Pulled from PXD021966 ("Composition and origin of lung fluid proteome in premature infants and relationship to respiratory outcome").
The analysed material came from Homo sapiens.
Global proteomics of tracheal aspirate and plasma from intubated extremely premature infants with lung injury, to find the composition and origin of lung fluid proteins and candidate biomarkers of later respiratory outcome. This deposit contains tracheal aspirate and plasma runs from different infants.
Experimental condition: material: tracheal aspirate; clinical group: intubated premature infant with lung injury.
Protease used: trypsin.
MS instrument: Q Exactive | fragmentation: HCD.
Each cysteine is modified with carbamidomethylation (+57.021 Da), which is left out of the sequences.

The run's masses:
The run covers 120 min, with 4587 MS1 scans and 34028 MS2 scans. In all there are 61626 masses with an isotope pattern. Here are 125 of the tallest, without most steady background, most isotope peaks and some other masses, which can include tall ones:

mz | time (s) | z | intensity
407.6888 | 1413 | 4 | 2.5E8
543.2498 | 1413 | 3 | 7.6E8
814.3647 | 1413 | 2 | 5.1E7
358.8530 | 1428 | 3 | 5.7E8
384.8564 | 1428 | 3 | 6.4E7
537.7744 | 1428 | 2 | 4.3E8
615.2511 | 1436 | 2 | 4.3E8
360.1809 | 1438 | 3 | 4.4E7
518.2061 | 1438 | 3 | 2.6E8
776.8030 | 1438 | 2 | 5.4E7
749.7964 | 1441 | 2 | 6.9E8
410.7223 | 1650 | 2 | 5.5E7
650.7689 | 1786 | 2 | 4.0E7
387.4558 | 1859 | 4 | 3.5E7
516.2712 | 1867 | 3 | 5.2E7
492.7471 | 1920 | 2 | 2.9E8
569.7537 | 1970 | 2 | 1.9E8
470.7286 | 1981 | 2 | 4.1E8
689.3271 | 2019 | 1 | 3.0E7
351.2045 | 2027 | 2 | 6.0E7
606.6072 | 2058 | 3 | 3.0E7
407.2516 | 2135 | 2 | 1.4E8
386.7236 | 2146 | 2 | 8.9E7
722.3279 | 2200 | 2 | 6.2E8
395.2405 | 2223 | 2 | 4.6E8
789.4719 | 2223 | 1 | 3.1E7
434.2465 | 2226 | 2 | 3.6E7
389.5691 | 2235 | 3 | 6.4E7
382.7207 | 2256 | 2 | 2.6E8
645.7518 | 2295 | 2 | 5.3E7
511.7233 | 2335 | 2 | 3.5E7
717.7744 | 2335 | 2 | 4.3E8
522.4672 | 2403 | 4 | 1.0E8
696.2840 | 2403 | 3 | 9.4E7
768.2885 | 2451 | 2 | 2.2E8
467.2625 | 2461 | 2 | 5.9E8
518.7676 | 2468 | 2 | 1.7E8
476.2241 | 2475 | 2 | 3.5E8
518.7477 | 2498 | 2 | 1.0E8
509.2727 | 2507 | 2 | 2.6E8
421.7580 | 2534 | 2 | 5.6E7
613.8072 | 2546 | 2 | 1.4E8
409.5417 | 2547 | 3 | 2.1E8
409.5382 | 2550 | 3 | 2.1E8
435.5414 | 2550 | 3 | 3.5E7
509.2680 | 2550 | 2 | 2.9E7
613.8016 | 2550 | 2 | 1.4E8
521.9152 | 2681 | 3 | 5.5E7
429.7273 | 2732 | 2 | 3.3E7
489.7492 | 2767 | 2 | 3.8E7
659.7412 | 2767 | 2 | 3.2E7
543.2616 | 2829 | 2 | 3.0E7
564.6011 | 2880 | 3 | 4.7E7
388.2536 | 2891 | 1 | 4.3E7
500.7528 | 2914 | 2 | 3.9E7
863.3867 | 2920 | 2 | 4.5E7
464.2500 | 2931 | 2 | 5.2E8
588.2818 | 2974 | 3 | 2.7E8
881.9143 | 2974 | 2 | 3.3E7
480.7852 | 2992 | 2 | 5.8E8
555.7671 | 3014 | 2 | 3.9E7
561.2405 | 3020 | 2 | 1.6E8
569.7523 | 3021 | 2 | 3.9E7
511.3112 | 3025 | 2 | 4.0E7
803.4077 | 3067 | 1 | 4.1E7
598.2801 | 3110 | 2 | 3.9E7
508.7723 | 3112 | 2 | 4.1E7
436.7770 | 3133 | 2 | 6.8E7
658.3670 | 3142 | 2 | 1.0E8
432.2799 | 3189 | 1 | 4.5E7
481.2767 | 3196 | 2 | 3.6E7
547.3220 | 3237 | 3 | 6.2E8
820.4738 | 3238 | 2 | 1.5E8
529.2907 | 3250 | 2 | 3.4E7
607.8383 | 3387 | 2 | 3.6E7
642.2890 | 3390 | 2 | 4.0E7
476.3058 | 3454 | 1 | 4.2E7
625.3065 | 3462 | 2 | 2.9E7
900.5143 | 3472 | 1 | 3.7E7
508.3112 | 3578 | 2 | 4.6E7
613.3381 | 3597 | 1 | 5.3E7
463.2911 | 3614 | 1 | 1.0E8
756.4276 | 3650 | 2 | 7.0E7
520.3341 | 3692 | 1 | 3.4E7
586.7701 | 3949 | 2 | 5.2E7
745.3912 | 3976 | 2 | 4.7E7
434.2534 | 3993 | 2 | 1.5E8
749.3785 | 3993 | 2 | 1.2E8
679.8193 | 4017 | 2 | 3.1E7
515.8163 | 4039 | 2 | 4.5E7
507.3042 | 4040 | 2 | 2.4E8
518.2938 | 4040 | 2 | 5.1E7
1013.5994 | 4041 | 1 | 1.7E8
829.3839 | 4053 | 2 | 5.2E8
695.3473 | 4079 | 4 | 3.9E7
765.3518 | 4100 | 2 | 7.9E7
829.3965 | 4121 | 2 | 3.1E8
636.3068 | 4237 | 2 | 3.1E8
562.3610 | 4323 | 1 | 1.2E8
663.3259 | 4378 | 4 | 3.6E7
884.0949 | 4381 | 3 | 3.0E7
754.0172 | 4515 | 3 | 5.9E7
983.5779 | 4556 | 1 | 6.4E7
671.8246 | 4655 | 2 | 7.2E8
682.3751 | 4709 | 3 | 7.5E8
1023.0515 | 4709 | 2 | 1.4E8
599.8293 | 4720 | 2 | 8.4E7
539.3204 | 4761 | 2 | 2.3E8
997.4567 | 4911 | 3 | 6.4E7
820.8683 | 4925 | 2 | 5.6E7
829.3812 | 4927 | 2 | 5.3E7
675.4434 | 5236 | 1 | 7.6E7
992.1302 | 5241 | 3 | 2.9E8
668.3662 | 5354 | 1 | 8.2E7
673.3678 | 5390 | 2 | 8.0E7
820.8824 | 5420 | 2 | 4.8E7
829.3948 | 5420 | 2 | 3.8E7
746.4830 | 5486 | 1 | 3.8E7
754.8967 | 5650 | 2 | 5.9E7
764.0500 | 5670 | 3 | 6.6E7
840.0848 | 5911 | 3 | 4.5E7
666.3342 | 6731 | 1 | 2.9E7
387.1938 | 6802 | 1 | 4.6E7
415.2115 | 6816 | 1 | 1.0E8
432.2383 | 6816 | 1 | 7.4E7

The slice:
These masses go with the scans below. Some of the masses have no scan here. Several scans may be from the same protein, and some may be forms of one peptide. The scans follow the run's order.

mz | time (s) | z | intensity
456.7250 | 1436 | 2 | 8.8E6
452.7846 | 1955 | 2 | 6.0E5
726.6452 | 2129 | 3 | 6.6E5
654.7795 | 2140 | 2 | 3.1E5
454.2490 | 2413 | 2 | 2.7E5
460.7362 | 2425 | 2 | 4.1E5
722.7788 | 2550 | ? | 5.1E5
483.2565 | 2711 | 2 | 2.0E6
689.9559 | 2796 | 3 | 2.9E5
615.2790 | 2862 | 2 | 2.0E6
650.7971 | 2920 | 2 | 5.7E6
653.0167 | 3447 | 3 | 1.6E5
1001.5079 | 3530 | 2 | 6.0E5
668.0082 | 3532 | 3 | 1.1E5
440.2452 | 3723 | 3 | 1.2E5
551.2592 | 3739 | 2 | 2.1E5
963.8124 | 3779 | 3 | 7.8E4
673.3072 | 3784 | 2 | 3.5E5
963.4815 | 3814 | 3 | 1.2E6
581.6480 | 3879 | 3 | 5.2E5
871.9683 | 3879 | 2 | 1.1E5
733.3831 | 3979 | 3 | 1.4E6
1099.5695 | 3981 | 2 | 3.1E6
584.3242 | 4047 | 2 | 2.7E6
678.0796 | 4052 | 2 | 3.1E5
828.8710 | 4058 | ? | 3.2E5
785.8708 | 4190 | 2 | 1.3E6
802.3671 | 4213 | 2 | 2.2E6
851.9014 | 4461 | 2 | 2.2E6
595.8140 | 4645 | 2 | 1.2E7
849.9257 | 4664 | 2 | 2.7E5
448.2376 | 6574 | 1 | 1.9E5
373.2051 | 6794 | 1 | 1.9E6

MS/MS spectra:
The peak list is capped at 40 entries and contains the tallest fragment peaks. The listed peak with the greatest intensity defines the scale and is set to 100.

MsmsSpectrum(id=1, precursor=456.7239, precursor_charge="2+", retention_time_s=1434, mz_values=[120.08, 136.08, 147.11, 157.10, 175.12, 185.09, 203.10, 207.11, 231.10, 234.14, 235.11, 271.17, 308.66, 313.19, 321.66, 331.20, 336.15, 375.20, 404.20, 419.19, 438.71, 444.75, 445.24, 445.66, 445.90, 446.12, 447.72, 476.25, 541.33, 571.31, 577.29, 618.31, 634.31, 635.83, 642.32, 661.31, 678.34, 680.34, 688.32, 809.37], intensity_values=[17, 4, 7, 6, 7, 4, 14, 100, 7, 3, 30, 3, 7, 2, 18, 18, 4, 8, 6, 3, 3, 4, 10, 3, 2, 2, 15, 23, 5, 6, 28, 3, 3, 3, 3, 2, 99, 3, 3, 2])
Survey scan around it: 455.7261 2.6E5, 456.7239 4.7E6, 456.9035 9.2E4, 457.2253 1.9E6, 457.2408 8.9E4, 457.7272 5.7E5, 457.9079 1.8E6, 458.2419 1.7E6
Marked peaks:
175.12 y1 +R
375.20 y3 +AE
476.25 y4 +T
577.29 y5 +T
678.34 y6 +T
235.11 b2 +SF
336.15 b3 +T
661.31 y6-NH3
404.20 y7-H2O++
419.19 b4-H2O
207.11 a2
447.72 precursor-H2O++
185.09 TT-H2O internal
203.10 TT internal
120.08 immonium F
Rank 1: SFTTTAER
Chance of being right: 0.99
Source protein: Actin, cytoplasmic 1 (ACTB, P60709) (or a close relative)

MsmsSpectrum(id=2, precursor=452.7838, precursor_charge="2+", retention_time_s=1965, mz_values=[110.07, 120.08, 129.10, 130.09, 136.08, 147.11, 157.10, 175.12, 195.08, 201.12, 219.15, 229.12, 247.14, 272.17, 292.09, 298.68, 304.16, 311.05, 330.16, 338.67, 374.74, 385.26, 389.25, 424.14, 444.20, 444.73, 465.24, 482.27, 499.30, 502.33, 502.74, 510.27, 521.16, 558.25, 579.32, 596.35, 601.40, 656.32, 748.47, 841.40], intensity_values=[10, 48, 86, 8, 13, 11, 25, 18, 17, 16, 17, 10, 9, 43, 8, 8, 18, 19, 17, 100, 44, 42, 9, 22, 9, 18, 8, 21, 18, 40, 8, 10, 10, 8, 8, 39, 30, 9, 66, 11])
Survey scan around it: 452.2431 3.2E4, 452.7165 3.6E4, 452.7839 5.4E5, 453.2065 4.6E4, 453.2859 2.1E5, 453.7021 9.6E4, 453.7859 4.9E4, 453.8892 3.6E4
Marked peaks:
147.11 y1 +K
389.25 y3 +NK
502.33 y4 +L
601.40 y5 +V
748.47 y6 +F
374.74 y6++
157.10 b2 +GV
304.16 b3 +F
130.09 y1-NH3
129.10 a2
219.15 VF-CO internal
247.14 VF internal
120.08 immonium F
Rank 1: GVFVLNKK
Chance of being right: 0.99
Source protein: Complement C3 (C3, P01024)

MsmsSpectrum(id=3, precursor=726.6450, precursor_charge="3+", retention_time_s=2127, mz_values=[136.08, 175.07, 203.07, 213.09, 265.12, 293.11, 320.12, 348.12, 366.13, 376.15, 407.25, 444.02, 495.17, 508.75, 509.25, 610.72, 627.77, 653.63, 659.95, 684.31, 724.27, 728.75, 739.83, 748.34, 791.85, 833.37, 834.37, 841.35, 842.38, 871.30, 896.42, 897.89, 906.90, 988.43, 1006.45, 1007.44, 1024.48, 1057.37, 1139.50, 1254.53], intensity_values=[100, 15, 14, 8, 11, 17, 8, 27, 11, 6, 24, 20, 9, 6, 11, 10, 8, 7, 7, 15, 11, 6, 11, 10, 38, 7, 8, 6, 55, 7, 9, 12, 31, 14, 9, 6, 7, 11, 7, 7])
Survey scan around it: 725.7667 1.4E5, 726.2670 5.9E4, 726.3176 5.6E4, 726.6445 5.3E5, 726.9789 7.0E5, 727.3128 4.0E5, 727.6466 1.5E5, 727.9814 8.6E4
Marked peaks:
896.42 y8
1024.48 y9 +Q
1139.50 y10 +D
1254.53 y11 +D
627.77 y11++
684.31 y12++ +L
748.34 y13++ +Q
791.85 y14++ +S
842.38 y15++ +T
906.90 y16++ +E
988.43 y17++ +Y
203.07 b2 +DS
366.13 b3 +Y
495.17 b4 +E
1007.44 y9-NH3
739.83 y13-NH3++
833.37 y15-H2O++
897.89 y16-H2O++
348.12 b3-H2O
175.07 a2
265.12 YE-CO internal
293.11 YE internal
136.08 immonium Y
Rank 1: DSYETSQLDDQSAETHSHK
Chance of being right: 0.99
Source protein: Osteopontin (SPP1, P10451)

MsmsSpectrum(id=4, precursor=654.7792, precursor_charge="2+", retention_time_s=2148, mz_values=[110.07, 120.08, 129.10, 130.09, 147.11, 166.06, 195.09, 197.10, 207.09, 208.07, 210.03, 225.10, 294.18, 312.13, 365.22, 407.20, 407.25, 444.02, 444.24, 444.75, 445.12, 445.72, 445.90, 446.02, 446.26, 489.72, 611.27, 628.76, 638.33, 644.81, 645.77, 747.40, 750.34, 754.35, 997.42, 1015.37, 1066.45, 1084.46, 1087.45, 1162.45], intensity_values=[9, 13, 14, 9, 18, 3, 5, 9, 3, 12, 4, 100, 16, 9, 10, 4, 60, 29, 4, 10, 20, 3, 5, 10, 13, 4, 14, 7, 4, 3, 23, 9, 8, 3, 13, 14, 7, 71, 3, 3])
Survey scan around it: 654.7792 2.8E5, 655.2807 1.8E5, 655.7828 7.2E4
Marked peaks:
147.11 y1 +K
294.18 y2 +F
365.22 y3 +A
638.33 y5 +CL
1084.46 y9
611.27 y10++ +H
225.10 b2 +SH
312.13 b3 +S
1015.37 b9
1162.45 b10 +F
129.10 y1-H2O
130.09 y1-NH3
1066.45 y9-H2O
207.09 b2-H2O
197.10 a2
645.77 precursor-H2O++
110.07 immonium H
120.08 immonium F
Rank 1: SHSEDDCLAFK
Chance of being right: 0.99
Source protein: Complement C3 (C3, P01024)

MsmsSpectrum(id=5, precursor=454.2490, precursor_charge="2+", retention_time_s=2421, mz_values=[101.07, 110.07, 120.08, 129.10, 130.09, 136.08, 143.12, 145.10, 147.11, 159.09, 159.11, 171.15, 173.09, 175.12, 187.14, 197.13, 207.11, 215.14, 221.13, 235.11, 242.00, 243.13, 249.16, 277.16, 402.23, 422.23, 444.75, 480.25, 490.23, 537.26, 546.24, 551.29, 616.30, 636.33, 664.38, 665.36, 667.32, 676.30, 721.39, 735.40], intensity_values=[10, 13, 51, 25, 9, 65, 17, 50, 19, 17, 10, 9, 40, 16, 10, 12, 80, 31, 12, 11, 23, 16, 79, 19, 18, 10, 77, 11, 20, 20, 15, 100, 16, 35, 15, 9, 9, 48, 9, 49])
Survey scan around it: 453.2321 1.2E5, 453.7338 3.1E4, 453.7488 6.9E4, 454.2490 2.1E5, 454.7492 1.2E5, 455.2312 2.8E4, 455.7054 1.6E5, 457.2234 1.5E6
Marked peaks:
147.11 y1 +K
537.26 y5
636.33 y6 +V
735.40 y7 +V
173.09 b2 +TA
129.10 y1-H2O
130.09 y1-NH3
277.16 y2-NH3
145.10 a2
120.08 immonium F
Rank 1: TAVVDGAFK
Chance of being right: 0.99
Source protein: Peroxiredoxin-2 (PRDX2, P32119)

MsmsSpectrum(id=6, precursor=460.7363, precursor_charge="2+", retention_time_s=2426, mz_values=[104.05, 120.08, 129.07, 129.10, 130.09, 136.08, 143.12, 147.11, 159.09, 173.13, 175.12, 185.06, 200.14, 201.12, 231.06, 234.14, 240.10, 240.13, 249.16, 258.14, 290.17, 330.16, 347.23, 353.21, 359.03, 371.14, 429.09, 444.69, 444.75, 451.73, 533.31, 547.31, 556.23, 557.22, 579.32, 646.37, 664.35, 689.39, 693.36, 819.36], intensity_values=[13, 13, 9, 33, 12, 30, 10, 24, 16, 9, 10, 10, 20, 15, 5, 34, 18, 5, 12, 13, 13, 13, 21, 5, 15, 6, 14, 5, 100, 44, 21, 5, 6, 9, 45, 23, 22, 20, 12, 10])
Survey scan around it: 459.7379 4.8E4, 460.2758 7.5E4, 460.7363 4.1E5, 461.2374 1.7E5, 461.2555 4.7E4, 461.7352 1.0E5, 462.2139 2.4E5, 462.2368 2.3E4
Marked peaks:
147.11 y1 +K
234.14 y2 +S
347.23 y3 +I
533.31 y4 +W
664.35 y5 +M
129.10 y1-H2O
130.09 y1-NH3
240.10 b2-NH3
371.14 b3-NH3
556.23 b4-H2O
451.73 precursor-H2O++
104.05 immonium M
159.09 immonium W
Rank 1: QQMWISK
Chance of being right: 0.99
Source protein: Actin, cytoplasmic 1 (ACTB, P60709) (or a close relative)

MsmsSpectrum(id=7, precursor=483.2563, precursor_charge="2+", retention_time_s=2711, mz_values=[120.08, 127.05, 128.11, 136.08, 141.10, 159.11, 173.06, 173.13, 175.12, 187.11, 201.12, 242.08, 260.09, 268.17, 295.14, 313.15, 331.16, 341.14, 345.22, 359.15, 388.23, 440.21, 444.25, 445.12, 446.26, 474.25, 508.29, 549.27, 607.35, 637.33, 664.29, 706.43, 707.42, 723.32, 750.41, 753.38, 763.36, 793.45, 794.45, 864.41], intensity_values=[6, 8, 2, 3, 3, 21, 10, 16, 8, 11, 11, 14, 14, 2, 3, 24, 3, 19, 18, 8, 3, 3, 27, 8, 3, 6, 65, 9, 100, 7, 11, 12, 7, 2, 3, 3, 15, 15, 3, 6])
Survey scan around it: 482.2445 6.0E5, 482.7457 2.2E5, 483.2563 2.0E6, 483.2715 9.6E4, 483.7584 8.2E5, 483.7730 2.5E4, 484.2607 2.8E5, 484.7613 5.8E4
Marked peaks:
175.12 y1 +R
345.22 y3 +GL
508.29 y4 +Y
607.35 y5 +V
706.43 y6 +V
793.45 y7 +S
173.06 b2 +GD
260.09 b3 +S
359.15 b4 +V
388.23 y7-H2O++
242.08 b3-H2O
341.14 b4-H2O
440.21 b5-H2O
331.16 a4
474.25 precursor-H2O++
159.11 SV-CO internal
187.11 SV internal
136.08 immonium Y
Rank 1: GDSVVYGLR
Chance of being right: 0.99
Source protein: Osteopontin (SPP1, P10451)

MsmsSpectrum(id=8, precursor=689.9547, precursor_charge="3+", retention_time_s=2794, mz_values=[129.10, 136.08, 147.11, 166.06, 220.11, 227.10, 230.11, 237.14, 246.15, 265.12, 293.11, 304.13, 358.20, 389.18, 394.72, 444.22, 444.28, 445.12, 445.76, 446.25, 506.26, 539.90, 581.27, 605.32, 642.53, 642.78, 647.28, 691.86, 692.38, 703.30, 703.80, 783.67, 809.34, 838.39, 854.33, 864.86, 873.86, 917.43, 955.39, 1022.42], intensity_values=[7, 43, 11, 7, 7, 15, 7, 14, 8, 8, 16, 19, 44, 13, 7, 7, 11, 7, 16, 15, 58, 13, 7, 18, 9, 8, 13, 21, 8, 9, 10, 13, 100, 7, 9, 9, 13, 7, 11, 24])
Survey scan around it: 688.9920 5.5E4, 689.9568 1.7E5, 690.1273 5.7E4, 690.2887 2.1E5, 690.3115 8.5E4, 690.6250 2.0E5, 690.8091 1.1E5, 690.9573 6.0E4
Marked peaks:
581.27 y8++
703.30 y10++ +ED
809.34 y12++ +PD
873.86 y13++ +E
955.39 y14++ +Y
864.86 y13-H2O++
304.13 b3-H2O
136.08 immonium Y
703.80 y10++ isotope
Rank 1: GTYEPDEDWEEQREER
Chance of being right: 0.90
Source protein: Aquaporin-5 (AQP5, P55064)

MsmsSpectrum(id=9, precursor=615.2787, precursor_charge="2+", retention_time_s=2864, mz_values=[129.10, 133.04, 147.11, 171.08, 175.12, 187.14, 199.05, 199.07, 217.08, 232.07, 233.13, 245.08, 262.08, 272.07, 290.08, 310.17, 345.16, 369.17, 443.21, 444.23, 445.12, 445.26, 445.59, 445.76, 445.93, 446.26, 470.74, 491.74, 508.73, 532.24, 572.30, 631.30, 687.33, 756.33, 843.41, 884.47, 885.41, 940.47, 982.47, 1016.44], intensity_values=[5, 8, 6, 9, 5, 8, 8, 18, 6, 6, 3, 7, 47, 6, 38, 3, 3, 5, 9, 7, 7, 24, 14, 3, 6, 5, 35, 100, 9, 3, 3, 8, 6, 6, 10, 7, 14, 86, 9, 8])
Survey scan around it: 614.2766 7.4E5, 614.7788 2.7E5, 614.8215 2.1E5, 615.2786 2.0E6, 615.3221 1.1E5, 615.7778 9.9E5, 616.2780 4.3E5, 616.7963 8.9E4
Marked peaks:
147.11 y1 +K
310.17 y2 +Y
572.30 y4 +YV
687.33 y5 +D
843.41 y7 +GV
940.47 y8 +P
470.74 y8++
290.08 b2 +CE
129.10 y1-H2O
272.07 b2-H2O
133.04 a1
262.08 a2
369.17 PGVD internal
532.24 PGVDY internal
631.30 PGVDYV internal
Rank 1: CEPGVDYVYK
Chance of being right: 0.99
Source protein: Complement C3 (C3, P01024)

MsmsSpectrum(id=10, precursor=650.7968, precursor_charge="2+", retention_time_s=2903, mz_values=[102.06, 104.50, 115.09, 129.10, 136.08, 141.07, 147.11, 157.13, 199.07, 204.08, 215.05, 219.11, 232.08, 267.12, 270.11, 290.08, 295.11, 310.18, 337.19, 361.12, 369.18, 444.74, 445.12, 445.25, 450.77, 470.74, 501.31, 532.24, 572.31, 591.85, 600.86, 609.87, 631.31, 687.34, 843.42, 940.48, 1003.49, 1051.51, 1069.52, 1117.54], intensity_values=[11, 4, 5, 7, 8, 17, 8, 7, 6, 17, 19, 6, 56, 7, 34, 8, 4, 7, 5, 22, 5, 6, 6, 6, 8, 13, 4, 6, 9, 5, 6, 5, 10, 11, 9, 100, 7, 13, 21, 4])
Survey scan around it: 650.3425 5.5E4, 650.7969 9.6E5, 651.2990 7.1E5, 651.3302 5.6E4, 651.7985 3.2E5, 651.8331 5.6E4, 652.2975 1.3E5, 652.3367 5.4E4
Compared with scan 9, the neutral mass is about 71.04 Da heavier. Shared peaks include that scan's y1, y2, y4, y5, y7, y8 and y8++. Shifted by that mass: that scan's b2 to 361.12 (b3 here).
Marked peaks:
147.11 y1 +K
310.18 y2 +Y
572.31 y4 +YV
687.34 y5 +D
843.42 y7 +GV
940.48 y8 +P
470.74 y8++
1069.52 y9 +E
232.08 b2 +AC
361.12 b3 +E
129.10 y1-H2O
1051.51 y9-H2O
204.08 a2
290.08 CE internal
369.18 PGVD internal
532.24 PGVDY internal
631.31 PGVDYV internal
102.06 immonium E
136.08 immonium Y
Rank 1: ACEPGVDYVYK
Chance of being right: 0.99
Source protein: Complement C3 (C3, P01024)

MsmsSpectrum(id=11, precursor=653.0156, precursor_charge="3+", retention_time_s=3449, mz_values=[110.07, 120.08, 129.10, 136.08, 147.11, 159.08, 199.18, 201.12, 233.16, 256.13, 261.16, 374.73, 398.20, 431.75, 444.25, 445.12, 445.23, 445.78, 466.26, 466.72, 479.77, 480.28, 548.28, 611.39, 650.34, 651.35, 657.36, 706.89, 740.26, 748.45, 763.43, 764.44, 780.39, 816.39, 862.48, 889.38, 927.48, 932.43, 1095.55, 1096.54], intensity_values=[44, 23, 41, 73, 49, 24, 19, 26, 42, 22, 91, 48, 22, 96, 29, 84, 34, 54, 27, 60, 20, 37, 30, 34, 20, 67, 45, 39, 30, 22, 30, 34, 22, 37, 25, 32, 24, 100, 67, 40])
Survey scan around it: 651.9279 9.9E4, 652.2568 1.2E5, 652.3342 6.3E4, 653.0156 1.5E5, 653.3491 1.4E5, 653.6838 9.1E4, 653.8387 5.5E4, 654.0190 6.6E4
Marked peaks:
147.11 y1 +K
780.39 y7
1095.55 y10 +PAF
548.28 y10++
611.39 b5
748.45 b6 +H
374.73 b6++
862.48 b7 +N
431.75 b7++
480.28 b8++ +P
129.10 y1-H2O
110.07 immonium H
120.08 immonium F
Rank 1: RVELLHNPAFCSLATTK
Chance of being right: 0.90
Source protein: Complement C3 (C3, P01024)

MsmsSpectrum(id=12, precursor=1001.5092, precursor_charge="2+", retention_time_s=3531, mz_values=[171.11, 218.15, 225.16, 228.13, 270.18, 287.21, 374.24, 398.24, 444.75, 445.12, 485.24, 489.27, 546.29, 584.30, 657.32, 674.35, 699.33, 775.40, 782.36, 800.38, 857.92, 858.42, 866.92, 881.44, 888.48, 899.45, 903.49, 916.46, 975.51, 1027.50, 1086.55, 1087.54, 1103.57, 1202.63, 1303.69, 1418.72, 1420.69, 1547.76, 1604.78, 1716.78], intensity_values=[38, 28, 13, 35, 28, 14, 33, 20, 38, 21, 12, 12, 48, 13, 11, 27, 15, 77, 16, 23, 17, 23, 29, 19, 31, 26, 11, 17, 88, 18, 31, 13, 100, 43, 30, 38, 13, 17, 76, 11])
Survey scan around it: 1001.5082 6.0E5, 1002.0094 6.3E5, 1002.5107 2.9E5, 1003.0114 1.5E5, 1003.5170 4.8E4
Marked peaks:
218.15 y2 +AK
374.24 y4 +GV
489.27 y5 +D
546.29 y6 +G
674.35 y7 +Q
775.40 y8 +T
888.48 y9 +L
975.51 y10 +S
1103.57 y11 +Q
1202.63 y12 +V
1303.69 y13 +T
1418.72 y14 +D
1547.76 y15 +E
1604.78 y16 +G
866.92 y17++ +Q
916.46 y18++ +V
171.11 b2 +VA
270.18 b3 +V
398.24 b4 +Q
584.30 b6 +GE
699.33 b7 +D
800.38 b8 +T
899.45 b9 +V
1027.50 b10 +Q
657.32 y7-NH3
1086.55 y11-NH3
857.92 y17-H2O++
782.36 b8-H2O
881.44 b9-H2O
228.13 VQ internal
858.42 y17-H2O++ isotope
Rank 1: VAVQGEDTVQSLTQGDGVAK
Chance of being right: 0.99
Source protein: Complement C3 (C3, P01024)

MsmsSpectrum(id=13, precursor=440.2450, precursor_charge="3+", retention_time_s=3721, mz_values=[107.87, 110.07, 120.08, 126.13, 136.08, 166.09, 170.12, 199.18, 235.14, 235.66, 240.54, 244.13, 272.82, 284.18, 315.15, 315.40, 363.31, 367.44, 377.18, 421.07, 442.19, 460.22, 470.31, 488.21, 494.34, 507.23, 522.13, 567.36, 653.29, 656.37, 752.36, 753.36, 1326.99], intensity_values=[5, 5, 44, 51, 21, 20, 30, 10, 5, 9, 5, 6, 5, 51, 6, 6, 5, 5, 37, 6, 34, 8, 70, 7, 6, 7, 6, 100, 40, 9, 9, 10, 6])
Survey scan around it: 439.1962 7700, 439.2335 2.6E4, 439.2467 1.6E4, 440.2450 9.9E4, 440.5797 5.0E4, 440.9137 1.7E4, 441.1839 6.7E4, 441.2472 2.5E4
Marked peaks:
470.31 y4
235.66 y4++
567.36 y5 +P
284.18 y5++
244.13 b2 +KD
653.29 b5 +FDF
752.36 b6 +V
488.21 b4-H2O
120.08 immonium F
Rank 1: KDFDFVPPVVR
Chance of being right: 0.75
Next best: something unlisted [0.25]
Source protein: Complement C3 (C3, P01024), if the peptide is right

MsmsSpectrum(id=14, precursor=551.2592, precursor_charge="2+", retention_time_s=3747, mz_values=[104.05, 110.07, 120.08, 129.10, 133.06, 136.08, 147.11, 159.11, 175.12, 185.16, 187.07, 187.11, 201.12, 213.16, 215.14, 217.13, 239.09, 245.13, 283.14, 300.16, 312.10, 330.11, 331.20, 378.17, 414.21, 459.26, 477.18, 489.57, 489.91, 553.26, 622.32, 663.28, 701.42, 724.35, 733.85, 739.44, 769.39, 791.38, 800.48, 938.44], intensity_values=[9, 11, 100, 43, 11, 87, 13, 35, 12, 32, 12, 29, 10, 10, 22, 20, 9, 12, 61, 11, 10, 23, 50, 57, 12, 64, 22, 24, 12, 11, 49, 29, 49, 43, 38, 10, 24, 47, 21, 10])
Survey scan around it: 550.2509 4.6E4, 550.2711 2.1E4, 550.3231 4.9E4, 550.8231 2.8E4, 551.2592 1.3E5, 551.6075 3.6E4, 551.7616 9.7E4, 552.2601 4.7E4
Marked peaks:
378.17 y3 +PFD
663.28 y6 +PGM
791.38 y7 +K
938.44 y8 +F
724.35 b6
283.14 a2
414.21 KPGM internal
104.05 immonium M
120.08 immonium F
136.08 immonium Y
Rank 1: YFKPGMPFD
Chance of being right: 0.98
Source protein: Complement C3 (C3, P01024)

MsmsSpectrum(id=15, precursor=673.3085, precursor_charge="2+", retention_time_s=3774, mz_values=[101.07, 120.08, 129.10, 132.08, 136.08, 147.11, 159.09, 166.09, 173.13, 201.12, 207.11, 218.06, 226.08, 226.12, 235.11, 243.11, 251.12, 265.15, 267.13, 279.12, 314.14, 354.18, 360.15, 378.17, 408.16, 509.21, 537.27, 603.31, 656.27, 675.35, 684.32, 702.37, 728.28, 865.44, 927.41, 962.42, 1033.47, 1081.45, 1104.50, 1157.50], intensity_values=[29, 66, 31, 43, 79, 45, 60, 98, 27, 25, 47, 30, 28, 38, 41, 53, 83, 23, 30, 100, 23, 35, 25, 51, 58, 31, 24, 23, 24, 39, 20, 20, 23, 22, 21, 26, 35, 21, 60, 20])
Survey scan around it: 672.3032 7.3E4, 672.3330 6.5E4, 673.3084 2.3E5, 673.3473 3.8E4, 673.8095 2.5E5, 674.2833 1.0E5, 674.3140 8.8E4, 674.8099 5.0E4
Marked peaks:
166.09 y1 +F
265.15 y2 +V
235.11 b2 +AY
728.28 b6
1081.45 b9 +PQQ
509.21 b4-H2O
207.11 a2
354.18 PQQ internal
101.07 immonium Q
120.08 immonium F
136.08 immonium Y
Rank 1: AYYENSPQQVF
Chance of being right: 0.75
Next best: something unlisted [0.25]
Source protein: Complement C3 (C3, P01024), if the peptide is right

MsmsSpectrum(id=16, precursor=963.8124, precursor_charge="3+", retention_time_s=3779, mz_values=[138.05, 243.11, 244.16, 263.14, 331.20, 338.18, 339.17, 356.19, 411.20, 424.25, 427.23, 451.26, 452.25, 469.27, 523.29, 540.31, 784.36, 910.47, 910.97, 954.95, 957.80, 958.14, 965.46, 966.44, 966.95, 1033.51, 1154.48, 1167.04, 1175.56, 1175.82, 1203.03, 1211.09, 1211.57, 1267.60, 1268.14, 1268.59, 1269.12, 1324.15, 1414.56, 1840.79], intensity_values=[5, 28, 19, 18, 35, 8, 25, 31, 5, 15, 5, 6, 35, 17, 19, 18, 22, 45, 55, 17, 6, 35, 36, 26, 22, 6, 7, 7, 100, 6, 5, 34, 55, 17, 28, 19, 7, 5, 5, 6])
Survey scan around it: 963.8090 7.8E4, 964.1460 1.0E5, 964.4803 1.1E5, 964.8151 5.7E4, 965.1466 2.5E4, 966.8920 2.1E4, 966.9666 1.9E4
Marked peaks:
331.20 y3 +PSK
1175.56 y21++
1211.09 y22++ +A
1267.60 y23++ +L
1324.15 y24++ +L
243.11 b2 +QN
356.19 b3 +L
469.27 b4 +L
540.31 b5 +A
1167.04 y21-NH3++
338.18 b3-H2O
339.17 b3-NH3
451.26 b4-H2O
452.25 b4-NH3
523.29 b5-NH3
1033.51 b10-NH3
957.80 precursor-H2O+++
958.14 precursor-NH3+++
Rank 1: QNLLAPQN(deam)AVSSEETNDFKQETLPSK
Chance of being right: 0.35
Next best: QNLLAPQNAVSSEETN(deam)DFKQETLPSK [0.15]; QNLLAPQ(deam)NAVSSEETNDFKQETLPSK [0.05]; something unlisted [0.45]
Too few site-determining ions to place the modification firmly.
Source protein: Osteopontin (SPP1, P10451), if the peptide is right

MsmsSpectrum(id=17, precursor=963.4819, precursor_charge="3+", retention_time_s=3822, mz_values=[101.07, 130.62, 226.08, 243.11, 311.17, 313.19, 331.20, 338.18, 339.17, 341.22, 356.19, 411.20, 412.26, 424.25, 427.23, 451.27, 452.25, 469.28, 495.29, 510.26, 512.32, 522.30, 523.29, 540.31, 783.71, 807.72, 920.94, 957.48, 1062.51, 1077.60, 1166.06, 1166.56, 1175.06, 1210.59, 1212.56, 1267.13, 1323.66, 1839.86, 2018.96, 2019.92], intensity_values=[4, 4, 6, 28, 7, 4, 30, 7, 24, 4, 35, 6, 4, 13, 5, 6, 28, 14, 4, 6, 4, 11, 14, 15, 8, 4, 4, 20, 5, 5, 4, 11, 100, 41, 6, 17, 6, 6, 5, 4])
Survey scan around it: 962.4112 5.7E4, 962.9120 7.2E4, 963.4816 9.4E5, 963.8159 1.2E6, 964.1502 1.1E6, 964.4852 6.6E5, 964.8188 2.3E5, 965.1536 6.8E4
Marked peaks:
331.20 y3 +PSK
1077.60 y9
1839.86 y16
1062.51 y19++ +NAV
1175.06 y21++ +PQ
1210.59 y22++ +A
1267.13 y23++ +L
1323.66 y24++ +L
243.11 b2 +QN
356.19 b3 +L
469.28 b4 +L
540.31 b5 +A
313.19 y3-H2O
1166.06 y21-H2O++
226.08 b2-NH3
338.18 b3-H2O
339.17 b3-NH3
451.27 b4-H2O
452.25 b4-NH3
522.30 b5-H2O
523.29 b5-NH3
101.07 a1
512.32 a5
957.48 precursor-H2O+++
341.22 NLL internal
411.20 APQN internal
412.26 NLLA internal
510.26 PQNAV internal
1166.56 y21-H2O++ isotope
Rank 1: QNLLAPQNAVSSEETNDFKQETLPSK
Chance of being right: 0.90
Source protein: Osteopontin (SPP1, P10451)

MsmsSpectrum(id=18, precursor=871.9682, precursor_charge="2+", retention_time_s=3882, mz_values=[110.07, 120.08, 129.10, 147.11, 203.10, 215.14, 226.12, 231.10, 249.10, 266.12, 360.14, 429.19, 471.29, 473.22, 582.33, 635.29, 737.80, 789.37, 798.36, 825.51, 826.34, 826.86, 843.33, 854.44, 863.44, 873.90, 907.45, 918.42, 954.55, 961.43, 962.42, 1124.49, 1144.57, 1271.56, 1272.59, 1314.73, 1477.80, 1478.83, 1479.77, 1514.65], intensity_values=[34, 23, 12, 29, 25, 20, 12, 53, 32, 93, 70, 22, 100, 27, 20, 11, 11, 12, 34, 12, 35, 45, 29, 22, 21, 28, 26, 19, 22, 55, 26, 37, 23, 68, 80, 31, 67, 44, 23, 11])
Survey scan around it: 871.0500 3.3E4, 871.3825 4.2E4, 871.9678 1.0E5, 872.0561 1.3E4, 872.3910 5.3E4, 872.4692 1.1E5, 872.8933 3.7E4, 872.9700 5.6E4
Marked peaks:
147.11 y1 +K
471.29 y5
825.51 y8 +LIQ
954.55 y9 +E
1314.73 y12 +FNV
1477.80 y13 +Y
266.12 b2 +HQ
429.19 b3 +Y
789.37 b6 +FNV
918.42 b7 +E
1144.57 b9 +LI
129.10 y1-H2O
582.33 y6-NH3
249.10 b2-NH3
863.44 precursor-NH3++
226.12 QP internal
110.07 immonium H
120.08 immonium F
Rank 1: HQYFNVELIQPGAVK
Chance of being right: 0.99
Source protein: Complement C3 (C3, P01024)

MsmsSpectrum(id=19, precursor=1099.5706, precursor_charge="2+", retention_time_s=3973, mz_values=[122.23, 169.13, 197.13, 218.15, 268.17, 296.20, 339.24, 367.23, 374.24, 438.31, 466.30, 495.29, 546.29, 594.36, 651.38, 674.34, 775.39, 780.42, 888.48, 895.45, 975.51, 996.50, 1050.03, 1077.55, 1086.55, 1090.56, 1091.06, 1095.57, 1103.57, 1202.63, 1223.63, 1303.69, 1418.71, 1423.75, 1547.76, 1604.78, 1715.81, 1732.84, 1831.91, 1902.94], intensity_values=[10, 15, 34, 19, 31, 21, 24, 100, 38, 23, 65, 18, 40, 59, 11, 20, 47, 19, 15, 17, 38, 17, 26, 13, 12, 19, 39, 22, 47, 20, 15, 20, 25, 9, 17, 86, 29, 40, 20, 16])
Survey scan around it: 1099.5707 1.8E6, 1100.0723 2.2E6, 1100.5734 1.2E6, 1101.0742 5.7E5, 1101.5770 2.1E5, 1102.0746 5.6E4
Compared with scan 12, the neutral mass is about 196.12 Da heavier. Shared peaks include scan 12's y9, y10, y11, y12, y13, y14, y15 and y16. Shifted by that mass: that scan's b2 to 367.23 (b4 here), b3 to 466.30 (b5 here), b4 to 594.36 (b6 here), b6 to 780.42 (b8 here), b7 to 895.45 (b9 here).
Marked peaks:
218.15 y2 +AK
374.24 y4 +GV
546.29 y6 +GD
674.34 y7 +Q
775.39 y8 +T
888.48 y9 +L
975.51 y10 +S
1103.57 y11 +Q
1202.63 y12 +V
1303.69 y13 +T
1418.71 y14 +D
1547.76 y15 +E
1604.78 y16 +G
1732.84 y17 +Q
1831.91 y18 +V
1902.94 y19 +A
1050.03 y21++ +PV
197.13 b2 +VP
296.20 b3 +V
367.23 b4 +A
466.30 b5 +V
594.36 b6 +Q
651.38 b7 +G
780.42 b8 +E
895.45 b9 +D
996.50 b10 +T
1095.57 b11 +V
1223.63 b12 +Q
1423.75 b14 +SL
1086.55 y11-NH3
1715.81 y17-NH3
1077.55 b11-H2O
169.13 a2
339.24 a4
438.31 a5
1090.56 precursor-H2O++
1091.06 precursor-NH3++
268.17 PVA internal
495.29 PVAVQ internal
Rank 1: VPVAVQGEDTVQSLTQGDGVAK
Chance of being right: 0.99
Source protein: Complement C3 (C3, P01024)

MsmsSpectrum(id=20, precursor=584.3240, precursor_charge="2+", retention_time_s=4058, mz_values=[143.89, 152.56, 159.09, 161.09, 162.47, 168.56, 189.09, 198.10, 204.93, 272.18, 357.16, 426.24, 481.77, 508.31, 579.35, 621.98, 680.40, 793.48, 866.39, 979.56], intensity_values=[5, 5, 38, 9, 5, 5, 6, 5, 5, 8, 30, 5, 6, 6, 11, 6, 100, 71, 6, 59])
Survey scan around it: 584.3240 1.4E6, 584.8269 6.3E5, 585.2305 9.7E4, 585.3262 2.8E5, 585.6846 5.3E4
Marked peaks:
508.31 y4
579.35 y5 +A
680.40 y6 +T
793.48 y7 +L
979.56 y8 +W
189.09 b2 +ST
481.77 y8-NH3++
357.16 b3-H2O
161.09 a2
159.09 immonium W
Rank 1: STWLTAYVVK
Chance of being right: 0.99
Source protein: Complement C3 (C3, P01024)

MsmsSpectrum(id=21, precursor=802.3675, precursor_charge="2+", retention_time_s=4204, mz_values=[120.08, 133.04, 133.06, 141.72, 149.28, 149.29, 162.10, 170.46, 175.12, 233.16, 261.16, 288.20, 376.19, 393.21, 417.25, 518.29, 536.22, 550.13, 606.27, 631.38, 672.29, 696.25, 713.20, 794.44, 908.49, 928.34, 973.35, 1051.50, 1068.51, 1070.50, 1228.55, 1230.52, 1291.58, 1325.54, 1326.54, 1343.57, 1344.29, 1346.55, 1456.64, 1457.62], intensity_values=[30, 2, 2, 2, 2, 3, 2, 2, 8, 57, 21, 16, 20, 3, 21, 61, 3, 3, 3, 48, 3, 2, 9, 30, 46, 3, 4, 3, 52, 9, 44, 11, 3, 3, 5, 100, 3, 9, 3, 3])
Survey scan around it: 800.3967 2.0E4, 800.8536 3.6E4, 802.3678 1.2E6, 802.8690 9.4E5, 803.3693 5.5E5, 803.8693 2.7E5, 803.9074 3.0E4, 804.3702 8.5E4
Marked peaks:
175.12 y1 +R
288.20 y2 +L
417.25 y3 +E
518.29 y4 +T
631.38 y5 +I
794.44 y6 +Y
908.49 y7 +N
1068.51 y8 +C
1228.55 y9 +C
1343.57 y10 +D
672.29 y10++
261.16 b2 +FL
376.19 b3 +D
536.22 b4 +C
696.25 b5 +C
973.35 b7 +NY
606.27 y9-NH3++
1326.54 y10-NH3
233.16 a2
550.13 DCCN internal
120.08 immonium F
133.04 immonium C(cam)
Rank 1: FLDCCNYITELR
Chance of being right: 0.99
Source protein: Complement C3 (C3, P01024)

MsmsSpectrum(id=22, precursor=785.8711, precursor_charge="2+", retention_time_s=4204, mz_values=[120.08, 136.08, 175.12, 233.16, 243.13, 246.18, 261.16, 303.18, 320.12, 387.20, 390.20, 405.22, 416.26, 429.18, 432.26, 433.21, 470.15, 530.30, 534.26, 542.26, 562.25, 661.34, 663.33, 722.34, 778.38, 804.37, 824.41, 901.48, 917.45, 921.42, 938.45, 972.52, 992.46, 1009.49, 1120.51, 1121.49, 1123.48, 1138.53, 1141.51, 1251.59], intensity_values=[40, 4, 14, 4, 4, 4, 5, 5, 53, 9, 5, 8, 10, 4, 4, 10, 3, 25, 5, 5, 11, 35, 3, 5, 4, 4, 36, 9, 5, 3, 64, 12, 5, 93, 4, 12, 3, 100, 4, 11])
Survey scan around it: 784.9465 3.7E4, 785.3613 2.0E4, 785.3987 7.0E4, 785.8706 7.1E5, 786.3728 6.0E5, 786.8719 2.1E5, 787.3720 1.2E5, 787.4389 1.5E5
Marked peaks:
175.12 y1 +R
303.18 y2 +Q
416.26 y3 +L
530.30 y4 +N
661.34 y5 +M
824.41 y6 +Y
938.45 y7 +N
1009.49 y8 +A
1138.53 y9 +E
320.12 b3 +GDF
433.21 b4 +L
562.25 b5 +E
921.42 y7-NH3
992.46 y8-NH3
1120.51 y9-H2O
534.26 a5
233.16 FL-CO internal
243.13 LE internal
261.16 FL internal
390.20 FLE internal
120.08 immonium F
136.08 immonium Y
Rank 1: GDFLEANYMNLQR
Chance of being right: 0.99
Source protein: Complement C3 (C3, P01024)

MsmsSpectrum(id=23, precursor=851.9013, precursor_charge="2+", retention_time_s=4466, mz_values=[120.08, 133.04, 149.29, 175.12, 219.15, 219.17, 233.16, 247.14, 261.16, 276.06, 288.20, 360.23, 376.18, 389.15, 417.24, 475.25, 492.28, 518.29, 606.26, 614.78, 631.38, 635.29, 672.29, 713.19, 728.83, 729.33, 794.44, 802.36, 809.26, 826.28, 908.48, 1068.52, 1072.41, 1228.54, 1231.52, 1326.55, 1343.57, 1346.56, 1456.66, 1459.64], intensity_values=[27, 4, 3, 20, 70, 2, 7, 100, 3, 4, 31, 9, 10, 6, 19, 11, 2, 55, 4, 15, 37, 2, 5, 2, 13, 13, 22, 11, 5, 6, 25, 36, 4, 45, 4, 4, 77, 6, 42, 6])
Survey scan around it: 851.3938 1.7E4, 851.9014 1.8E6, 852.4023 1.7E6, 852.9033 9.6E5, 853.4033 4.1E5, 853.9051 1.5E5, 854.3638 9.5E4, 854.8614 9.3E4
Relative to scan 21, this peptide measures about 99.07 Da heavier. Recurring here: scan 21's y4, y5, y6, y7, y8, y9, y10 and y10++. Shifted by that mass: scan 21's b2 to 360.23 (b3 here), b3 to 475.25 (b4 here), b4 to 635.29 (b5 here).
Marked peaks:
175.12 y1 +R
288.20 y2 +L
417.24 y3 +E
518.29 y4 +T
631.38 y5 +I
794.44 y6 +Y
908.48 y7 +N
1068.52 y8 +C
1228.54 y9 +C
614.78 y9++
1343.57 y10 +D
672.29 y10++
1456.66 y11 +L
728.83 y11++
802.36 y12++ +F
247.14 b2 +VF
360.23 b3 +L
475.25 b4 +D
635.29 b5 +C
606.26 y9-NH3++
1326.55 y10-NH3
219.15 a2
233.16 FL-CO internal
261.16 FL internal
276.06 DC internal
376.18 FLD internal
389.15 LDC internal
120.08 immonium F
133.04 immonium C(cam)
729.33 y11++ isotope
Rank 1: VFLDCCNYITELR
Chance of being right: 0.99
Source protein: Complement C3 (C3, P01024)

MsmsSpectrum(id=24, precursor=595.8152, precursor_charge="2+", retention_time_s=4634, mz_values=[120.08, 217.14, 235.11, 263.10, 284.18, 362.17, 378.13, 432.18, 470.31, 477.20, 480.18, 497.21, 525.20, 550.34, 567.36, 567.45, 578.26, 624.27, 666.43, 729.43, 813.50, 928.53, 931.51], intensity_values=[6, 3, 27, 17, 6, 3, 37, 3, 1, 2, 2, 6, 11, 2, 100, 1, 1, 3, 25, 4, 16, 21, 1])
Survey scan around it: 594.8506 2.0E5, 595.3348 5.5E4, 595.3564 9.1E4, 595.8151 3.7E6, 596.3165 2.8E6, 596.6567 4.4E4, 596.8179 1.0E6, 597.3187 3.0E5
Marked peaks:
470.31 y4
567.36 y5 +P
284.18 y5++
666.43 y6 +V
813.50 y7 +F
928.53 y8 +D
263.10 b2 +DF
378.13 b3 +D
525.20 b4 +F
624.27 b5 +V
235.11 a2
362.17 DFV internal
120.08 immonium F
Rank 1: DFDFVPPVVR
Chance of being right: 0.99
Source protein: Complement C3 (C3, P01024)

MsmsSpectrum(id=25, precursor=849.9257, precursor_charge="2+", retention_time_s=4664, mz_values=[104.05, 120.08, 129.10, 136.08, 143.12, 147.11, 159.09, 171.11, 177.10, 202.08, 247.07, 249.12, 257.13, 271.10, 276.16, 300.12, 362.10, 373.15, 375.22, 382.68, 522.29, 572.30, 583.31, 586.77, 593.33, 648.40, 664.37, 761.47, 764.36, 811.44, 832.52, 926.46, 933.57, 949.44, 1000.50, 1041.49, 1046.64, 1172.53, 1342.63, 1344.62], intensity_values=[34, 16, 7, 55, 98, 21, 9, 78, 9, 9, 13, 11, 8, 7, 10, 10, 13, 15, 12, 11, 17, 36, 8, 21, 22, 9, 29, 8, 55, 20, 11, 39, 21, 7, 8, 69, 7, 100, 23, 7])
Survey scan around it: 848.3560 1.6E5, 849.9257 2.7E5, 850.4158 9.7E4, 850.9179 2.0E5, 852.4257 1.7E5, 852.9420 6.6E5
Marked peaks:
147.11 y1 +K
648.40 y6
761.47 y7 +L
832.52 y8 +A
933.57 y9 +T
1046.64 y10 +L
129.10 y1-H2O
Rank 1: CCGSSTLTALTTSVLK
Chance of being right: 0.90
Source protein: CD81 antigen (CD81, P60033)

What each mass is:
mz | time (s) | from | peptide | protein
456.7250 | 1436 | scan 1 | SFTTTAER | ACTB (or a close relative)
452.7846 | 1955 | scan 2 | GVFVLNKK | C3
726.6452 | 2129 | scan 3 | DSYETSQLDDQSAETHSHK | SPP1
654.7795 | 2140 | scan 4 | SHSEDDCLAFK | C3
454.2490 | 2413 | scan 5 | TAVVDGAFK | PRDX2
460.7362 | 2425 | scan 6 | QQMWISK | ACTB (or a close relative)
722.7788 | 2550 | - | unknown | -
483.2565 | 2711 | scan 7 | GDSVVYGLR | SPP1
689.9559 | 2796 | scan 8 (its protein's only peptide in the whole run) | GTYEPDEDWEEQREER | AQP5 (rests on one peptide)
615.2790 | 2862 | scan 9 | CEPGVDYVYK | C3
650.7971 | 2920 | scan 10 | ACEPGVDYVYK | C3
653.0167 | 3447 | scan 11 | RVELLHNPAFCSLATTK | C3
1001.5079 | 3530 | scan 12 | VAVQGEDTVQSLTQGDGVAK | C3
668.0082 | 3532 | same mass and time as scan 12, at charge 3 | VAVQGEDTVQSLTQGDGVAK | C3
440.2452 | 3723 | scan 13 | KDFDFVPPVVR (uncertain) | C3, if the peptide is right
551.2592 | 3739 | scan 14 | YFKPGMPFD | C3
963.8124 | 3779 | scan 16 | QNLLAPQN(deam)AVSSEETNDFKQETLPSK (only a guess) | SPP1, if the peptide is right
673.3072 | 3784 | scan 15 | AYYENSPQQVF (uncertain) | C3, if the peptide is right
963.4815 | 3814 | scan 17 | QNLLAPQNAVSSEETNDFKQETLPSK | SPP1
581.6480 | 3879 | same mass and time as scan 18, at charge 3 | HQYFNVELIQPGAVK | C3
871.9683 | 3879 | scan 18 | HQYFNVELIQPGAVK | C3
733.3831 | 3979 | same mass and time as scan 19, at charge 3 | VPVAVQGEDTVQSLTQGDGVAK | C3
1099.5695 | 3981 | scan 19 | VPVAVQGEDTVQSLTQGDGVAK | C3
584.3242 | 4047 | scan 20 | STWLTAYVVK | C3
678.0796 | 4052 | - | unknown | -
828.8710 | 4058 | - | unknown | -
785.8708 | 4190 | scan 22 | GDFLEANYMNLQR | C3
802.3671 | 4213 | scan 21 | FLDCCNYITELR | C3
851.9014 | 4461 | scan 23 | VFLDCCNYITELR | C3
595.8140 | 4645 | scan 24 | DFDFVPPVVR | C3
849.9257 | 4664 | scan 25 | CCGSSTLTALTTSVLK | CD81
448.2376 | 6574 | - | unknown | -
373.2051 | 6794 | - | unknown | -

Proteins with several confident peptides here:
- Scans 1 and 6: 2 peptides of Actin, cytoplasmic 1 (ACTB, P60709). These scans cover residues 199-206 and 353-359 of its 375 residues. Each could also come from a close relative.
- Scans 2, 4, 9, 10, 11, 12, 14, 18, 19, 20, 21, 22, 23 and 24: 14 peptides of Complement C3 (C3, P01024). These scans cover residues 363-371, 387-408, 601-608, 723-735, 863-879, 1075-1084, 1173-1185, 1245-1254, 1452-1462, 1464-1478 and 1536-1546 of its 1663 residues. Scans 13 and 15 may belong here too.
- Scans 3, 7 and 17: 3 peptides of Osteopontin (SPP1, P10451). These scans cover residues 52-77, 160-168 and 223-241 of its 314 residues. Scan 16 may belong here too.